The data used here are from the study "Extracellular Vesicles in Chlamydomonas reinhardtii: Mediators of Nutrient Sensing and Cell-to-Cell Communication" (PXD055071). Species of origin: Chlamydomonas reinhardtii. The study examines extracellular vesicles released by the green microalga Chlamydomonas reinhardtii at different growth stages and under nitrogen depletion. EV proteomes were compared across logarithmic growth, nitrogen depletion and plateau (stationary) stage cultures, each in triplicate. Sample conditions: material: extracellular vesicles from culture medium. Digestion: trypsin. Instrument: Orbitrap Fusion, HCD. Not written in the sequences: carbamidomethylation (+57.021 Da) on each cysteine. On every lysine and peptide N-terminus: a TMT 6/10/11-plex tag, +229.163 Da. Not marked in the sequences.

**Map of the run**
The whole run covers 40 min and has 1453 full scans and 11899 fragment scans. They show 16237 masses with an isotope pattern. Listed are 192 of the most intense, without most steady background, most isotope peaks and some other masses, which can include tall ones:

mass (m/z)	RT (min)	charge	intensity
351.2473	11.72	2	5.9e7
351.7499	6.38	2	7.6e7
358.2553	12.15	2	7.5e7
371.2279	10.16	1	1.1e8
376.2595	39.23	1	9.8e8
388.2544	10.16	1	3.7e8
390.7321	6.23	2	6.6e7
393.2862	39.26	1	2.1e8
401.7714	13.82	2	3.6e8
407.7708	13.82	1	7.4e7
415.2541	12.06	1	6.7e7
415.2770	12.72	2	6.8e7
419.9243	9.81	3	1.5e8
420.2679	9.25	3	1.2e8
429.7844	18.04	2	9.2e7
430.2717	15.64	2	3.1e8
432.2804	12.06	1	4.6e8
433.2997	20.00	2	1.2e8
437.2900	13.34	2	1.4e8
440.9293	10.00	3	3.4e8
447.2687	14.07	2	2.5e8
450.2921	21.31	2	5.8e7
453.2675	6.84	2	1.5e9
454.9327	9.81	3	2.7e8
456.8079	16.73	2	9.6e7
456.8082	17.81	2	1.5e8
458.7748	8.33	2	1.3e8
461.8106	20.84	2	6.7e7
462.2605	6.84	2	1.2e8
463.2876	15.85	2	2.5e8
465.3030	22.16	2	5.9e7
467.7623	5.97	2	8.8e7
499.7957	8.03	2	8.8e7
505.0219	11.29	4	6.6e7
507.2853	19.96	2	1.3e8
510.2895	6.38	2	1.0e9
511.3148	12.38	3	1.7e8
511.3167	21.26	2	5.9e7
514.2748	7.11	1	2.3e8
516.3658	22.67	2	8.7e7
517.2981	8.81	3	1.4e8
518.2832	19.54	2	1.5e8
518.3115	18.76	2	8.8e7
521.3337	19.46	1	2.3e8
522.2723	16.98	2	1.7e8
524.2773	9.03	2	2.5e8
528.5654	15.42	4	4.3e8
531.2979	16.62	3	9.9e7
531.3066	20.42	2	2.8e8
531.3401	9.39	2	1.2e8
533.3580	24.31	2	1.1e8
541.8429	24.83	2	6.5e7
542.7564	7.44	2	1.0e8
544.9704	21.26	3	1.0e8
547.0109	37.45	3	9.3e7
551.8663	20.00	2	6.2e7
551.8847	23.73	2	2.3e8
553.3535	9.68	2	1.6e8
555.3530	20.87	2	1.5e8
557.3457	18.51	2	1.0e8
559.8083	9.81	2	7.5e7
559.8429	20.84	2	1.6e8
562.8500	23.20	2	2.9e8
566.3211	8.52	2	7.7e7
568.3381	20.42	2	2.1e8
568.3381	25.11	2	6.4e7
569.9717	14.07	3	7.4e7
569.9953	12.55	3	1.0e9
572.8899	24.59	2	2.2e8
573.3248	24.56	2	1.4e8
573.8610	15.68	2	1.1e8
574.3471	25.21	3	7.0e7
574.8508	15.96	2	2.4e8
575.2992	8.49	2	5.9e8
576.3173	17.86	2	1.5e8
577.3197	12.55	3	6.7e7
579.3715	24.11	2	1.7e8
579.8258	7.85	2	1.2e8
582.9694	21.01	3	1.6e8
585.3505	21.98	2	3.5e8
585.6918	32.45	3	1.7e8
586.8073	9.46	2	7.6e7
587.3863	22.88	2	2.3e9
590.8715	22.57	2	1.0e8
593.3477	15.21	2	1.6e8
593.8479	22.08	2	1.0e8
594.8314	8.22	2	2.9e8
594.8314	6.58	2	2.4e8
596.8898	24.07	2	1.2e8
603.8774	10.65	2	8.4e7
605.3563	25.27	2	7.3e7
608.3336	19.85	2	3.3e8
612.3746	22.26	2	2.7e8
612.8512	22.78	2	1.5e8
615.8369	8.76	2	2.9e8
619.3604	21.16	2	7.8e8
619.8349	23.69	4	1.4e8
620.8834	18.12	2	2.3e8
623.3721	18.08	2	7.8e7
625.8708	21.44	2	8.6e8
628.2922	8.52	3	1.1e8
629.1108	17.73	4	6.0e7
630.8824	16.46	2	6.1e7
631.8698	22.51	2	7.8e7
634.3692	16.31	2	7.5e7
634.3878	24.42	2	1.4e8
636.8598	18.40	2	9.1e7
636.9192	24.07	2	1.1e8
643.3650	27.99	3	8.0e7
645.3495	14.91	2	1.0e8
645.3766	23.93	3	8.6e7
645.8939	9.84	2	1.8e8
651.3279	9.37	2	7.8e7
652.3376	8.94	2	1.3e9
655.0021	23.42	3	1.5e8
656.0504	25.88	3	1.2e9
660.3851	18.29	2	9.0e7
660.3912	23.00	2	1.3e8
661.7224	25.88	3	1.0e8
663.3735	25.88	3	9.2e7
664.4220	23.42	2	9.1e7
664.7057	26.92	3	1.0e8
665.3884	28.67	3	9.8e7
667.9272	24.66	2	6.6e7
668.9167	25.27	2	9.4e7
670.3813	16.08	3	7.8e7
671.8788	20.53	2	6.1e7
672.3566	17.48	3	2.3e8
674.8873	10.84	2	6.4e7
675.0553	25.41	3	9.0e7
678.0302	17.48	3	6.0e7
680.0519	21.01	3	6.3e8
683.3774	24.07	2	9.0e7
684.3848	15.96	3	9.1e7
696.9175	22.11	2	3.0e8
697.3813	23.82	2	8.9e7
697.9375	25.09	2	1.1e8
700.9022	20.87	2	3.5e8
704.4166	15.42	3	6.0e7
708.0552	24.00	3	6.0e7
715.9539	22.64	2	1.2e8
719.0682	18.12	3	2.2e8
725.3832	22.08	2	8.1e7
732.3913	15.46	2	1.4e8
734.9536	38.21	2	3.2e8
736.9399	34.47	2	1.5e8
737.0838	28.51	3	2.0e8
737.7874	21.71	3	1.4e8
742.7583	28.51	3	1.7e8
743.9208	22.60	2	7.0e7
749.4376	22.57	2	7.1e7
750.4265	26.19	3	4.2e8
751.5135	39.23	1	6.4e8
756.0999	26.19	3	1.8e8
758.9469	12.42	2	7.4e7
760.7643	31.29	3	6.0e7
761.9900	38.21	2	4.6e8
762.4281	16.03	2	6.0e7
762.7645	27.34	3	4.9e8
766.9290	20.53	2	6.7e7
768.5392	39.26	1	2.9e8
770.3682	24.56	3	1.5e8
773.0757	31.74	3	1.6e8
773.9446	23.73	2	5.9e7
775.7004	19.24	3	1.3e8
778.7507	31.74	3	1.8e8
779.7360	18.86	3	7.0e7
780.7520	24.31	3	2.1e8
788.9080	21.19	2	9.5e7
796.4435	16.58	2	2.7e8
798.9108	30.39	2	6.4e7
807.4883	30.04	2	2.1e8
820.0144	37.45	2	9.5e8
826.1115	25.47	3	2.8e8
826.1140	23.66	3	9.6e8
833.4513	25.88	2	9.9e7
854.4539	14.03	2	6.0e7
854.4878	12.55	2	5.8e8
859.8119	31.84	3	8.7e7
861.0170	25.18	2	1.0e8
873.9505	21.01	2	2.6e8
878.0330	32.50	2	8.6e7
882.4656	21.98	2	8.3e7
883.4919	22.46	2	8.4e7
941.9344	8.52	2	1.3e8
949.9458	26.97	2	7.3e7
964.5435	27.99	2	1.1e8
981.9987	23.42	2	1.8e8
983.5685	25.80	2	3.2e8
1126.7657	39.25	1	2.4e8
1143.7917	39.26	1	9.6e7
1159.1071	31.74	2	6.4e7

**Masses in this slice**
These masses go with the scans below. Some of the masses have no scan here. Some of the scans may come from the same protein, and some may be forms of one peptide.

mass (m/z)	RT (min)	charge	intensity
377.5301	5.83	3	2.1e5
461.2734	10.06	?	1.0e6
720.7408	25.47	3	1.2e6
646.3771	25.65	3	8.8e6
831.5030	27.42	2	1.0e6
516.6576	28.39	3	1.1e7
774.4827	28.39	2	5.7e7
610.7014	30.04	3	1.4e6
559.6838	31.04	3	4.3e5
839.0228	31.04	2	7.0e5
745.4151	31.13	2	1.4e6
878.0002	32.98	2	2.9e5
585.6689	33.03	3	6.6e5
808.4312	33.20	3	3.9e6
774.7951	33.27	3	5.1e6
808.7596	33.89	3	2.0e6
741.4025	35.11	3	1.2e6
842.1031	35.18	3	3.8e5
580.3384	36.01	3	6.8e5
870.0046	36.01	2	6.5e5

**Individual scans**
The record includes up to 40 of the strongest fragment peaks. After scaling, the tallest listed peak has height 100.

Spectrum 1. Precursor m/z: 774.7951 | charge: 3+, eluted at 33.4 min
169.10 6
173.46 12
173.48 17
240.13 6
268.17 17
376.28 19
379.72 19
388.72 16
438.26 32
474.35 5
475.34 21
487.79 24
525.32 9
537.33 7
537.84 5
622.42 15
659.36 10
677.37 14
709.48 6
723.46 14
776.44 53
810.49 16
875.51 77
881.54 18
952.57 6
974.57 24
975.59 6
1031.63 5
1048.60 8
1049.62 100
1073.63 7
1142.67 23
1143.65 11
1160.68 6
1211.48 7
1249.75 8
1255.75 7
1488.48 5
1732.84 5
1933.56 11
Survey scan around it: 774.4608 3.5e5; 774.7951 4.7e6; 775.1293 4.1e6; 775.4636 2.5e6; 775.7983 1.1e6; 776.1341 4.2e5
Ions assigned: 169.10 [internal-PA]; 240.13 [internal-PAA]; 376.28 [y1]; 475.34 [y2]; 525.32 [y8++]; 622.42 [y3]; 659.36 [b5-H2O]; 677.37 [b5]; 723.46 [y4]; 776.44 [b6]; 810.49 [y5]; 875.51 [b7]; 881.54 [y6]; 952.57 [y7]; 974.57 [b8]; 1031.63 [y8-H2O]; 1049.62 [y8]; 1073.63 [b9]; 1142.67 [b10-H2O]; 1160.68 [b10]; 1249.75 [y10]; 1255.75 [b11-H2O]
Best match: ATSTSVVVVSLPAASTFVK
Posterior probability: 99%

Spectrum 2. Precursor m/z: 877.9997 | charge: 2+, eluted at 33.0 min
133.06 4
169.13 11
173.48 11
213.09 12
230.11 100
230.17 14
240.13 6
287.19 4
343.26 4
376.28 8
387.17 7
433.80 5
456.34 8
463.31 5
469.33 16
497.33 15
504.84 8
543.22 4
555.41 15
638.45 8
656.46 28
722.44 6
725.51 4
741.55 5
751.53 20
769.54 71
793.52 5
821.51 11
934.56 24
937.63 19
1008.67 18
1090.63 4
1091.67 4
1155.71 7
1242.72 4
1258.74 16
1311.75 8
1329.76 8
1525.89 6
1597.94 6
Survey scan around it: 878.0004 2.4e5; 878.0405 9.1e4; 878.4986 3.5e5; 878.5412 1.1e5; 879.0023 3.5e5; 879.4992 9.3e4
Ions assigned: 133.06 [y1]; 213.09 [y2-NH3]; 230.11 [y2]; 230.17 [whole tag]; 240.13 [internal-PAA]; 343.26 [b1]; 387.17 [internal-PAAM[Oxidation]]; 456.34 [b2]; 555.41 [b3]; 638.45 [b4-H2O]; 656.46 [b4]; 741.55 [a5]; 751.53 [b5-H2O]; 769.54 [b5]; 937.63 [b7]; 1008.67 [b8]; 1155.71 [b9]; 1242.72 [b10]; 1311.75 [b11-H2O]; 1329.76 [b11]; 1525.89 [b13]
Best match: LLVTLPAAM[Oxidation]SSPVPN
Posterior probability: 99%

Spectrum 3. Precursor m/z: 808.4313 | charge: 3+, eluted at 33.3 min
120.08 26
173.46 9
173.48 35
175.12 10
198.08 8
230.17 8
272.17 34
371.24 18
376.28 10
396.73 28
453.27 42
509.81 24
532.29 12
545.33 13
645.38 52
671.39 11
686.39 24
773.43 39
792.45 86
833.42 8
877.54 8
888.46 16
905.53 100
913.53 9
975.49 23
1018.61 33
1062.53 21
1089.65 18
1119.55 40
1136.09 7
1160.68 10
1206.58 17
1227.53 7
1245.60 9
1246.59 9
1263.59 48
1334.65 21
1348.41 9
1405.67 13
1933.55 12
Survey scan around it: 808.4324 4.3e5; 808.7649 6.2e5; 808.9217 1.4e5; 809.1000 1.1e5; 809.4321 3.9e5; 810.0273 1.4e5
Ions assigned: 120.08 [immonium F]; 175.12 [y1]; 230.17 [whole tag]; 272.17 [y2]; 371.24 [y3]; 532.29 [b3]; 645.38 [b4]; 686.39 [y6]; 773.43 [y7]; 792.45 [b5]; 877.54 [a6]; 888.46 [y8]; 905.53 [b6]; 975.49 [y9]; 1018.61 [b7]; 1062.53 [y10]; 1089.65 [b8]; 1119.55 [y11]; 1160.68 [b9]; 1206.58 [y12]; 1245.60 [y13-H2O]; 1246.59 [y13-NH3]; 1263.59 [y13]; 1334.65 [y14]; 1405.67 [y15]
Best match: SSQLFLLAAGSGSSDSPAFVPR
Posterior probability: 99%

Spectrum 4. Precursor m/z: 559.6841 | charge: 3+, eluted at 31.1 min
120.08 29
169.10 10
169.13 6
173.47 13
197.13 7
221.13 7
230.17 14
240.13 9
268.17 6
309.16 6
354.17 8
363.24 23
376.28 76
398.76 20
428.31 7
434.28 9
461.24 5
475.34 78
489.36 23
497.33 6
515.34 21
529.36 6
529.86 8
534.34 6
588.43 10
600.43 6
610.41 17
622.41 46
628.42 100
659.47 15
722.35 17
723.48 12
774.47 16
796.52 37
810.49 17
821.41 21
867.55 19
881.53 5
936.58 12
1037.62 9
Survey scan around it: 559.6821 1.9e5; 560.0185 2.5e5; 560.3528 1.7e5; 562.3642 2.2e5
Relative to scan 1, the neutral mass is about 645.33 Da lighter. The peaks in common include scan 1's y1, y2, y3, y5 and y6. Moved by the same mass: that scan's b9 to 428.31 (b2 here), b10 to 515.34 (b3 here).
Ions assigned: 120.08 [immonium F]; 169.10 [internal-PA]; 230.17 [whole tag]; 240.13 [internal-PAA]; 376.28 [y1]; 428.31 [b2]; 475.34 [y2]; 497.33 [b3-H2O]; 515.34 [b3]; 600.43 [a4]; 610.41 [b4-H2O]; 622.41 [y3]; 628.42 [b4]; 796.52 [b6]; 810.49 [y5]; 867.55 [b7]; 881.53 [y6]; 936.58 [b8-H2O]; 1037.62 [b9-H2O]
Best match: VVSLPAASTFVK
Posterior probability: 99%

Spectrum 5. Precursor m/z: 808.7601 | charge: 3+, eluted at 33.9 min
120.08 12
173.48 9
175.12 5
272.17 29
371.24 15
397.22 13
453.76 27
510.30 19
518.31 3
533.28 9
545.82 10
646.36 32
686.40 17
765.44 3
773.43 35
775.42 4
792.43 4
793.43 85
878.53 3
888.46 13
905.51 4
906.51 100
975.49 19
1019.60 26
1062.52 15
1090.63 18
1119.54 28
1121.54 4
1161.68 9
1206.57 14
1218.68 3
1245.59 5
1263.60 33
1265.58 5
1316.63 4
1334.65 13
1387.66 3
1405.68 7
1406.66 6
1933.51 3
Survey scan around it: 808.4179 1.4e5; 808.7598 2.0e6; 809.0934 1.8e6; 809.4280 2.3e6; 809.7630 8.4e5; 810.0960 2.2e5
Compared with scan 3, this peptide measures about 0.99 Da heavier. Recurring here: that scan's y8, y9, y10, y11, y12, y13, y14 and y15. Moved by the same mass: scan 3's b3 to 533.28, b4 to 646.36, b5 to 793.43, b6 to 906.51, b7 to 1019.60.
Ions assigned: 120.08 [immonium F]; 175.12 [y1]; 272.17 [y2]; 371.24 [y3]; 518.31 [y4]; 533.28 [b3]; 646.36 [b4]; 686.40 [y6]; 765.44 [a5]; 773.43 [y7]; 775.42 [b5-H2O]; 793.43 [b5]; 888.46 [y8]; 906.51 [b6]; 975.49 [y9]; 1019.60 [b7]; 1062.52 [y10]; 1090.63 [b8]; 1119.54 [y11]; 1161.68 [b9]; 1206.57 [y12]; 1218.68 [b10]; 1245.59 [y13-H2O]; 1263.60 [y13]; 1316.63 [y14-H2O]; 1334.65 [y14]; 1387.66 [y15-H2O]; 1405.68 [y15]
Best match: SSQ[Deamidated]LFLLAAGSGSSDSPAFVPR
Posterior probability: 95%

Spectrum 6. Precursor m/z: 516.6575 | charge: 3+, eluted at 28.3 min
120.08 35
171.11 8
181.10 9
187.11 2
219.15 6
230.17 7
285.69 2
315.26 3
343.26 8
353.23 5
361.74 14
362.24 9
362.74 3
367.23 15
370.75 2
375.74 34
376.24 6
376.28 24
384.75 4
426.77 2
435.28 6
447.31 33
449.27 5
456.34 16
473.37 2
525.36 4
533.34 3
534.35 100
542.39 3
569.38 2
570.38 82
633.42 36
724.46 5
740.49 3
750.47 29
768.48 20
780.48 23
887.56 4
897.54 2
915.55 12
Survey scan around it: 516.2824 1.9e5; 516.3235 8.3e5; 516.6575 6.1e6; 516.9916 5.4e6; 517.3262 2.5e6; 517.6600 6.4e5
Ions assigned: 120.08 [immonium F]; 187.11 [internal-VS]; 230.17 [whole tag]; 315.26 [a1]; 343.26 [b1]; 376.28 [y1]; 447.31 [y2]; 456.34 [b2]; 534.35 [y3]; 542.39 [a3]; 570.38 [b3]; 633.42 [y4]; 740.49 [a5]; 750.47 [b5-H2O]; 768.48 [b5]; 780.48 [y5]; 887.56 [a6]; 897.54 [b6-H2O]; 915.55 [b6]
Best match: ILNPTFVSAK
Posterior probability: 99%

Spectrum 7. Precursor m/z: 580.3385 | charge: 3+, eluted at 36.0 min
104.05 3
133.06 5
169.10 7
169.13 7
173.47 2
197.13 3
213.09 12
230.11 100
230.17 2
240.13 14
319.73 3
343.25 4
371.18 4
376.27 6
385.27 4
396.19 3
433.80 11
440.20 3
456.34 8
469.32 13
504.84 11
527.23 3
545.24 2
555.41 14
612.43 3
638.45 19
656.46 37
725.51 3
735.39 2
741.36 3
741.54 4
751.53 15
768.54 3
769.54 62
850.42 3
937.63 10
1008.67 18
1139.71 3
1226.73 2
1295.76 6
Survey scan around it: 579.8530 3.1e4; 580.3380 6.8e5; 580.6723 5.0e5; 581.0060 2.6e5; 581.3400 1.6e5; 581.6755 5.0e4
Relative to scan 2, this peptide measures about 15.99 Da lighter. Recurring here: scan 2's b2, b3, b4, b5, b7, b8, y1 and y2. Moved by the same mass: that scan's b9 to 1139.71.
Ions assigned: 104.05 [immonium M]; 133.06 [y1]; 169.10 [internal-PA]; 169.13 [internal-PV-CO]; 197.13 [internal-PV]; 213.09 [y2-NH3]; 230.11 [y2]; 240.13 [internal-PAA]; 343.25 [b1]; 371.18 [internal-PAAM]; 456.34 [b2]; 545.24 [internal-PAAMSS]; 555.41 [b3]; 638.45 [b4-H2O]; 656.46 [b4]; 751.53 [b5-H2O]; 769.54 [b5]; 937.63 [b7]; 1008.67 [b8]; 1139.71 [b9]; 1295.76 [b11-H2O]
Best match: LLVTLPAAMSSPVPN
Posterior probability: 99%

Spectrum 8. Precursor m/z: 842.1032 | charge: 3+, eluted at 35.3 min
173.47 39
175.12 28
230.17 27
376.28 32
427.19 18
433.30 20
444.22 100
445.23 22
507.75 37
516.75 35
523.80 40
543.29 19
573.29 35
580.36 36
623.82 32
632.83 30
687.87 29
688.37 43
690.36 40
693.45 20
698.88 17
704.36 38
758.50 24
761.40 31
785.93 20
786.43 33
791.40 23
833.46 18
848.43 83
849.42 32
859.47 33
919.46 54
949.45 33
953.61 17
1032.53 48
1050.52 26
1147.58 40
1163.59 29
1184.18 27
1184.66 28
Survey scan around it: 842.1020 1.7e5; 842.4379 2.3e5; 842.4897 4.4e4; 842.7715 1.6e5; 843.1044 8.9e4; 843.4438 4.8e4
Ions assigned: 175.12 [y1]; 230.17 [whole tag]; 427.19 [y4-NH3]; 444.22 [y4]; 543.29 [y5]; 690.36 [y6]; 704.36 [b5]; 761.40 [y7]; 791.40 [b6]; 919.46 [y9]; 949.45 [b8]; 1050.52 [b9]; 1147.58 [y11]; 1163.59 [b10]
Best match: AACTASGTTLTLDLASAFVPGDR
Posterior probability: 99%

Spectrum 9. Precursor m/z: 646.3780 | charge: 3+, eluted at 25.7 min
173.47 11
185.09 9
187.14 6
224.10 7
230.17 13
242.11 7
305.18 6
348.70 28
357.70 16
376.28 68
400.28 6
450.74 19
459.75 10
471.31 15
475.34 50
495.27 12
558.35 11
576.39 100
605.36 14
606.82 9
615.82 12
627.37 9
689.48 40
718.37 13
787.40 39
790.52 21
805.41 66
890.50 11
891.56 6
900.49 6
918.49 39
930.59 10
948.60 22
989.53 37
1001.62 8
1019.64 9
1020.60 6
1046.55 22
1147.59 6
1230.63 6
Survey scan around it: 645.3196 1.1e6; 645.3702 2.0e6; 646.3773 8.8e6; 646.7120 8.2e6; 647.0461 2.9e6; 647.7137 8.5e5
Ions assigned: 230.17 [whole tag]; 376.28 [y1]; 400.28 [b2]; 471.31 [b3]; 475.34 [y2]; 558.35 [b4]; 576.39 [y3]; 689.48 [y4]; 718.37 [b5]; 787.40 [b6-H2O]; 790.52 [y5]; 805.41 [b6]; 890.50 [a7]; 891.56 [y6]; 900.49 [b7-H2O]; 918.49 [b7]; 930.59 [y7-H2O]; 948.60 [y7]; 989.53 [b8]; 1001.62 [y8-H2O]; 1019.64 [y8]; 1046.55 [b9]; 1147.59 [b10]; 1230.63 [b11-H2O]
Best match: GLASCSLAGTTLTVK
Posterior probability: 99%

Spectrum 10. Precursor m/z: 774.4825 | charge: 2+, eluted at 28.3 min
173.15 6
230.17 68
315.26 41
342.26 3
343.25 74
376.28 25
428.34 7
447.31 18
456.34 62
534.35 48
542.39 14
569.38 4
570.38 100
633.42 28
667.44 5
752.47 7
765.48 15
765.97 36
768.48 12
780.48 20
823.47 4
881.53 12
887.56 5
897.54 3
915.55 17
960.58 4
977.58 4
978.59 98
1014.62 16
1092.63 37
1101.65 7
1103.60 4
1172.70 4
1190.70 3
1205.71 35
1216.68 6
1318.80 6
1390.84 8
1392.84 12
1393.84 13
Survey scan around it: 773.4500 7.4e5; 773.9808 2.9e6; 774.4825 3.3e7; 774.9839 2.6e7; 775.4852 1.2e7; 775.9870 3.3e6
Same neutral mass as scan 6, in a different charge state and at about the same time. Recurring here: that scan's b3, b5, b6, y1, y2, y3, y4 and y5.
Ions assigned: 230.17 [whole tag]; 315.26 [a1]; 343.25 [b1]; 376.28 [y1]; 428.34 [a2]; 447.31 [y2]; 456.34 [b2]; 534.35 [y3]; 542.39 [a3]; 570.38 [b3]; 633.42 [y4]; 667.44 [b4]; 765.48 [precursor-H2O++]; 765.97 [precursor-NH3++]; 768.48 [b5]; 780.48 [y5]; 881.53 [y6]; 887.56 [a6]; 897.54 [b6-H2O]; 915.55 [b6]; 960.58 [y7-H2O]; 978.59 [y7]; 1014.62 [b7]; 1092.63 [y8]; 1101.65 [b8]; 1172.70 [b9]; 1205.71 [y9]
Best match: ILNPTFVSAK
Posterior probability: 99%

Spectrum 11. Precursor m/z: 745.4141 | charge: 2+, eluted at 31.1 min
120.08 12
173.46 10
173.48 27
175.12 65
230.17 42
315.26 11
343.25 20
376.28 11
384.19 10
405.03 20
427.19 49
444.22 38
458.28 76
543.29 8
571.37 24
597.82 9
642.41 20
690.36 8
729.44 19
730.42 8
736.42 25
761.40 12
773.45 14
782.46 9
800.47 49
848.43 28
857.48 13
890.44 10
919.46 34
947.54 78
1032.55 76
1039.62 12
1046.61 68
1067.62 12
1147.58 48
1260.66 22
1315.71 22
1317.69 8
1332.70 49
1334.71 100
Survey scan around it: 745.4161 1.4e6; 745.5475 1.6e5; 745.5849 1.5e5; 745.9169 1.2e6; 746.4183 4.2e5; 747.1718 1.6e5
Against scan 8, this peptide measures about 1034.47 Da lighter. Shared peaks include scan 8's y1, y4, y5, y6, y7, y9 and y11.
Ions assigned: 120.08 [immonium F]; 175.12 [y1]; 230.17 [whole tag]; 315.26 [a1]; 343.25 [b1]; 427.19 [y4-NH3]; 444.22 [y4]; 458.28 [b2]; 543.29 [y5]; 571.37 [b3]; 642.41 [b4]; 690.36 [y6]; 729.44 [b5]; 736.42 [precursor-H2O++]; 761.40 [y7]; 782.46 [b6-H2O]; 800.47 [b6]; 848.43 [y8]; 919.46 [y9]; 947.54 [b7]; 1032.55 [y10]; 1046.61 [b8]; 1147.58 [y11]; 1315.71 [b11]
Best match: LDLASAFVPGDR
Posterior probability: 99%

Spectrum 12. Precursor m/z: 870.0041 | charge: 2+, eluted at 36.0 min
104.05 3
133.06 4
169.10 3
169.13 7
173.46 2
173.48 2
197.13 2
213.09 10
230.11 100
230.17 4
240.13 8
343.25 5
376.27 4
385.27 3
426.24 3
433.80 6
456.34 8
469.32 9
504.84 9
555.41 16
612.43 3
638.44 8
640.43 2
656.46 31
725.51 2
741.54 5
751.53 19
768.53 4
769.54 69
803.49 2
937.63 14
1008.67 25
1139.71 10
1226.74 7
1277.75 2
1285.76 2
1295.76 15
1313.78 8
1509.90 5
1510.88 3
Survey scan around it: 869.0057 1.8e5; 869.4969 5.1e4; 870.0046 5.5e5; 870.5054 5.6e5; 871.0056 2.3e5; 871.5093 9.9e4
The same neutral mass as scan 7, at another charge and at about the same time. The peaks in common include that scan's b3, b4, b5, b7, b8, b9, y1 and y2.
Ions assigned: 104.05 [immonium M]; 133.06 [y1]; 169.10 [internal-PA]; 169.13 [internal-PV-CO]; 197.13 [internal-PV]; 213.09 [y2-NH3]; 230.11 [y2]; 240.13 [internal-PAA]; 343.25 [b1]; 426.24 [y4]; 456.34 [b2]; 555.41 [b3]; 638.44 [b4-H2O]; 656.46 [b4]; 741.54 [a5]; 751.53 [b5-H2O]; 769.54 [b5]; 937.63 [b7]; 1008.67 [b8]; 1139.71 [b9]; 1226.74 [b10]; 1295.76 [b11-H2O]; 1313.78 [b11]; 1509.90 [b13]
Best match: LLVTLPAAMSSPVPN
Posterior probability: 99%

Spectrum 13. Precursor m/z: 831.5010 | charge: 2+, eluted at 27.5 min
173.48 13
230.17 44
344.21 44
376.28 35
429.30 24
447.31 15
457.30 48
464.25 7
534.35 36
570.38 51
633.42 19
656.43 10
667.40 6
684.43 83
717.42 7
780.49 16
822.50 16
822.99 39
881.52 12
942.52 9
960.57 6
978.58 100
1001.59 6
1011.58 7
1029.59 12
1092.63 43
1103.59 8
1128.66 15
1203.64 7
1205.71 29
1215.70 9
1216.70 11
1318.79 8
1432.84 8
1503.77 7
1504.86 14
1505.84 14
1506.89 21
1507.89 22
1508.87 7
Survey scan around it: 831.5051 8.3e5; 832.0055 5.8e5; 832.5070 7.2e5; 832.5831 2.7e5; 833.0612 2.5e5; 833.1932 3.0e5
Relative to scan 6, the neutral mass is about 114.04 Da heavier. The peaks in common include that scan's y1, y2, y3, y4 and y5. Moved by the same mass: scan 6's b1 to 457.30 (b2 here), b2 to 570.38 (b3 here), b3 to 684.43 (b4 here), b6 to 1029.59 (b7 here).
Ions assigned: 230.17 [whole tag]; 344.21 [b1]; 376.28 [y1]; 429.30 [a2]; 447.31 [y2]; 457.30 [b2]; 534.35 [y3]; 570.38 [b3]; 633.42 [y4]; 656.43 [a4]; 667.40 [b4-NH3]; 684.43 [b4]; 780.49 [y5]; 822.50 [precursor-H2O++]; 822.99 [precursor-NH3++]; 881.52 [y6]; 960.57 [y7-H2O]; 978.58 [y7]; 1011.58 [b7-H2O]; 1029.59 [b7]; 1092.63 [y8]; 1128.66 [b8]; 1205.71 [y9]; 1215.70 [b9]; 1216.70 [b9 isotope]; 1318.79 [y10]
Best match: NILNPTFVSAK
Posterior probability: 99%

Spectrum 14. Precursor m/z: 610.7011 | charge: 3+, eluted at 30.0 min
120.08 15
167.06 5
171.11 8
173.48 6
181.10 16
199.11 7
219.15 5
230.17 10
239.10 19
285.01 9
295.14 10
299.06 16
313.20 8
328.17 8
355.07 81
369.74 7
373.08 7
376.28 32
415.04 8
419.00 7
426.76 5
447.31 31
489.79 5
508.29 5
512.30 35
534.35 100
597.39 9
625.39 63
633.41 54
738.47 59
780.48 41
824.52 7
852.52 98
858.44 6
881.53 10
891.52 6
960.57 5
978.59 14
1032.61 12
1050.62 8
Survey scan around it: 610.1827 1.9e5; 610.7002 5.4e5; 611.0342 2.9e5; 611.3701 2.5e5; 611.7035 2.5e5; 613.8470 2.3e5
Against scan 13, the neutral mass is about 168.09 Da heavier. The peaks in common include scan 13's y1, y2, y3, y4, y5, y6 and y7. Shifted by that mass: that scan's b1 to 512.30 (b3 here), b2 to 625.39 (b4 here), b3 to 738.47 (b5 here), b4 to 852.52 (b6 here).
Ions assigned: 120.08 [immonium F]; 171.11 [internal-PT-CO]; 181.10 [internal-PT-H2O]; 199.11 [internal-PT]; 230.17 [whole tag]; 376.28 [y1]; 447.31 [y2]; 489.79 [y7++]; 512.30 [b3]; 534.35 [y3]; 597.39 [a4]; 625.39 [b4]; 633.41 [y4]; 738.47 [b5]; 780.48 [y5]; 824.52 [a6]; 852.52 [b6]; 881.53 [y6]; 960.57 [y7-H2O]; 978.59 [y7]; 1032.61 [b8-H2O]; 1050.62 [b8]
Best match: PANILNPTFVSAK
Posterior probability: 99%

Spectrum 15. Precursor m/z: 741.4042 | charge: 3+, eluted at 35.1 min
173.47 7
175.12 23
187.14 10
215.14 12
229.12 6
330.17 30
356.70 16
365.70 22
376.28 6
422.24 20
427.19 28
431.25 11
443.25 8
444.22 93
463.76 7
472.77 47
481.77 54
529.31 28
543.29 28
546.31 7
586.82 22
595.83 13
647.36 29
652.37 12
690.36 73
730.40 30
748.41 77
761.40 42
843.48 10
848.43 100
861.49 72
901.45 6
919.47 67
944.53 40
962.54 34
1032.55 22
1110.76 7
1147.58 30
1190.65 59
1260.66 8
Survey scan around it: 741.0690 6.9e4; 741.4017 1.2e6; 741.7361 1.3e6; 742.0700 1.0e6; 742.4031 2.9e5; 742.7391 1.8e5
Compared with scan 8, this peptide measures about 302.10 Da lighter. The peaks in common include scan 8's y1, y4, y5, y6, y7, y9 and y11. Moved by the same mass: scan 8's b8 to 647.36 (b5 here), b10 to 861.49 (b7 here).
Ions assigned: 175.12 [y1]; 187.14 [internal-TL-CO]; 215.14 [internal-TL]; 229.12 [internal-LD]; 330.17 [internal-TLD]; 427.19 [y4-NH3]; 443.25 [internal-LTLD]; 444.22 [y4]; 543.29 [y5]; 546.31 [b4]; 647.36 [b5]; 690.36 [y6]; 730.40 [b6-H2O]; 748.41 [b6]; 761.40 [y7]; 843.48 [b7-H2O]; 848.43 [y8]; 861.49 [b7]; 901.45 [y9-H2O]; 919.47 [y9]; 944.53 [b8-H2O]; 962.54 [b8]; 1032.55 [y10]; 1147.58 [y11]; 1190.65 [b10]; 1260.66 [y12]
Best match: TASGTTLTLDLASAFVPGDR
Posterior probability: 99%

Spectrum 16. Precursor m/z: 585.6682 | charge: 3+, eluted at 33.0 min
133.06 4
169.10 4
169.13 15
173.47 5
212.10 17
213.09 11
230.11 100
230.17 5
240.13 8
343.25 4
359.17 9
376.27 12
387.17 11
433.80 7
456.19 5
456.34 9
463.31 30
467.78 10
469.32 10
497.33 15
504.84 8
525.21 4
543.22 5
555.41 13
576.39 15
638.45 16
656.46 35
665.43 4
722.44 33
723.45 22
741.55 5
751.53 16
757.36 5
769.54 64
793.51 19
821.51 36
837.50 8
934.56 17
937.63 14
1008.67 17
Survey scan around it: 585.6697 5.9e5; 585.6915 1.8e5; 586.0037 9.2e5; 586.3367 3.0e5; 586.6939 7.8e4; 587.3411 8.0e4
Same neutral mass as scan 2, at another charge and at about the same time. The peaks in common include scan 2's b2, b3, b4, b5, b7, b8, y1 and y2.
Ions assigned: 133.06 [y1]; 169.10 [internal-PA]; 212.10 [y2-H2O]; 213.09 [y2-NH3]; 230.11 [y2]; 240.13 [internal-PAA]; 343.25 [b1]; 387.17 [internal-PAAM[Oxidation]]; 456.34 [b2]; 555.41 [b3]; 638.45 [b4-H2O]; 656.46 [b4]; 741.55 [a5]; 751.53 [b5-H2O]; 769.54 [b5]; 937.63 [b7]; 1008.67 [b8]
Best match: LLVTLPAAM[Oxidation]SSPVPN
Posterior probability: 90%
Next best: LLVTLPAAMSSP[Oxidation]VPN, 10%
Too few site-determining ions to place the modification firmly.

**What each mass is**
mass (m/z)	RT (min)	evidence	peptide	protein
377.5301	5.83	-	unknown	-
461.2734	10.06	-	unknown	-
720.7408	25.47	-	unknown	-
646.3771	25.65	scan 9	GLASCSLAGTTLTVK	Uncharacterized protein (A0A2K3DCH9)
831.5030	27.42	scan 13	NILNPTFVSAK	Uncharacterized protein (A0A2K3DCH9)
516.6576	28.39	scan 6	ILNPTFVSAK	Uncharacterized protein (A0A2K3DCH9)
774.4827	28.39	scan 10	ILNPTFVSAK	Uncharacterized protein (A0A2K3DCH9)
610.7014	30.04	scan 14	PANILNPTFVSAK	Uncharacterized protein (A0A2K3DCH9)
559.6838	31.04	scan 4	VVSLPAASTFVK	Uncharacterized protein (A0A2K3DCH9)
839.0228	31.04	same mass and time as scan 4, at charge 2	VVSLPAASTFVK	Uncharacterized protein (A0A2K3DCH9)
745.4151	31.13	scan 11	LDLASAFVPGDR	Uncharacterized protein (A0A2K3DCH9)
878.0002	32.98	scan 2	LLVTLPAAM[Oxidation]SSPVPN	Uncharacterized protein (A0A2K3DCH9)
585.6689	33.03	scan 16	LLVTLPAAM[Oxidation]SSPVPN (site uncertain)	Uncharacterized protein (A0A2K3DCH9)
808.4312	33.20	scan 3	SSQLFLLAAGSGSSDSPAFVPR	Uncharacterized protein (A0A2K3DCH9)
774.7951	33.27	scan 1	ATSTSVVVVSLPAASTFVK	Uncharacterized protein (A0A2K3DCH9)
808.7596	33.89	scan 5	SSQ[Deamidated]LFLLAAGSGSSDSPAFVPR	Uncharacterized protein (A0A2K3DCH9)
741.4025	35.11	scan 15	TASGTTLTLDLASAFVPGDR	Uncharacterized protein (A0A2K3DCH9)
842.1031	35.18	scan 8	AACTASGTTLTLDLASAFVPGDR	Uncharacterized protein (A0A2K3DCH9)
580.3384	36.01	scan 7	LLVTLPAAMSSPVPN	Uncharacterized protein (A0A2K3DCH9)
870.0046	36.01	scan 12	LLVTLPAAMSSPVPN	Uncharacterized protein (A0A2K3DCH9)

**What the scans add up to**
- Scans 1, 2, 3, 4, 5, 6, 7, 8, 9, 10, 11, 12, 13, 14, 15 and 16: 11 peptides of Uncharacterized protein (CHLRE_09g392867v5, A0A2K3DCH9). These scans cover residues 696-717, 939-953, 974-996, 1024-1055 and 1195-1209 of its 4389 residues.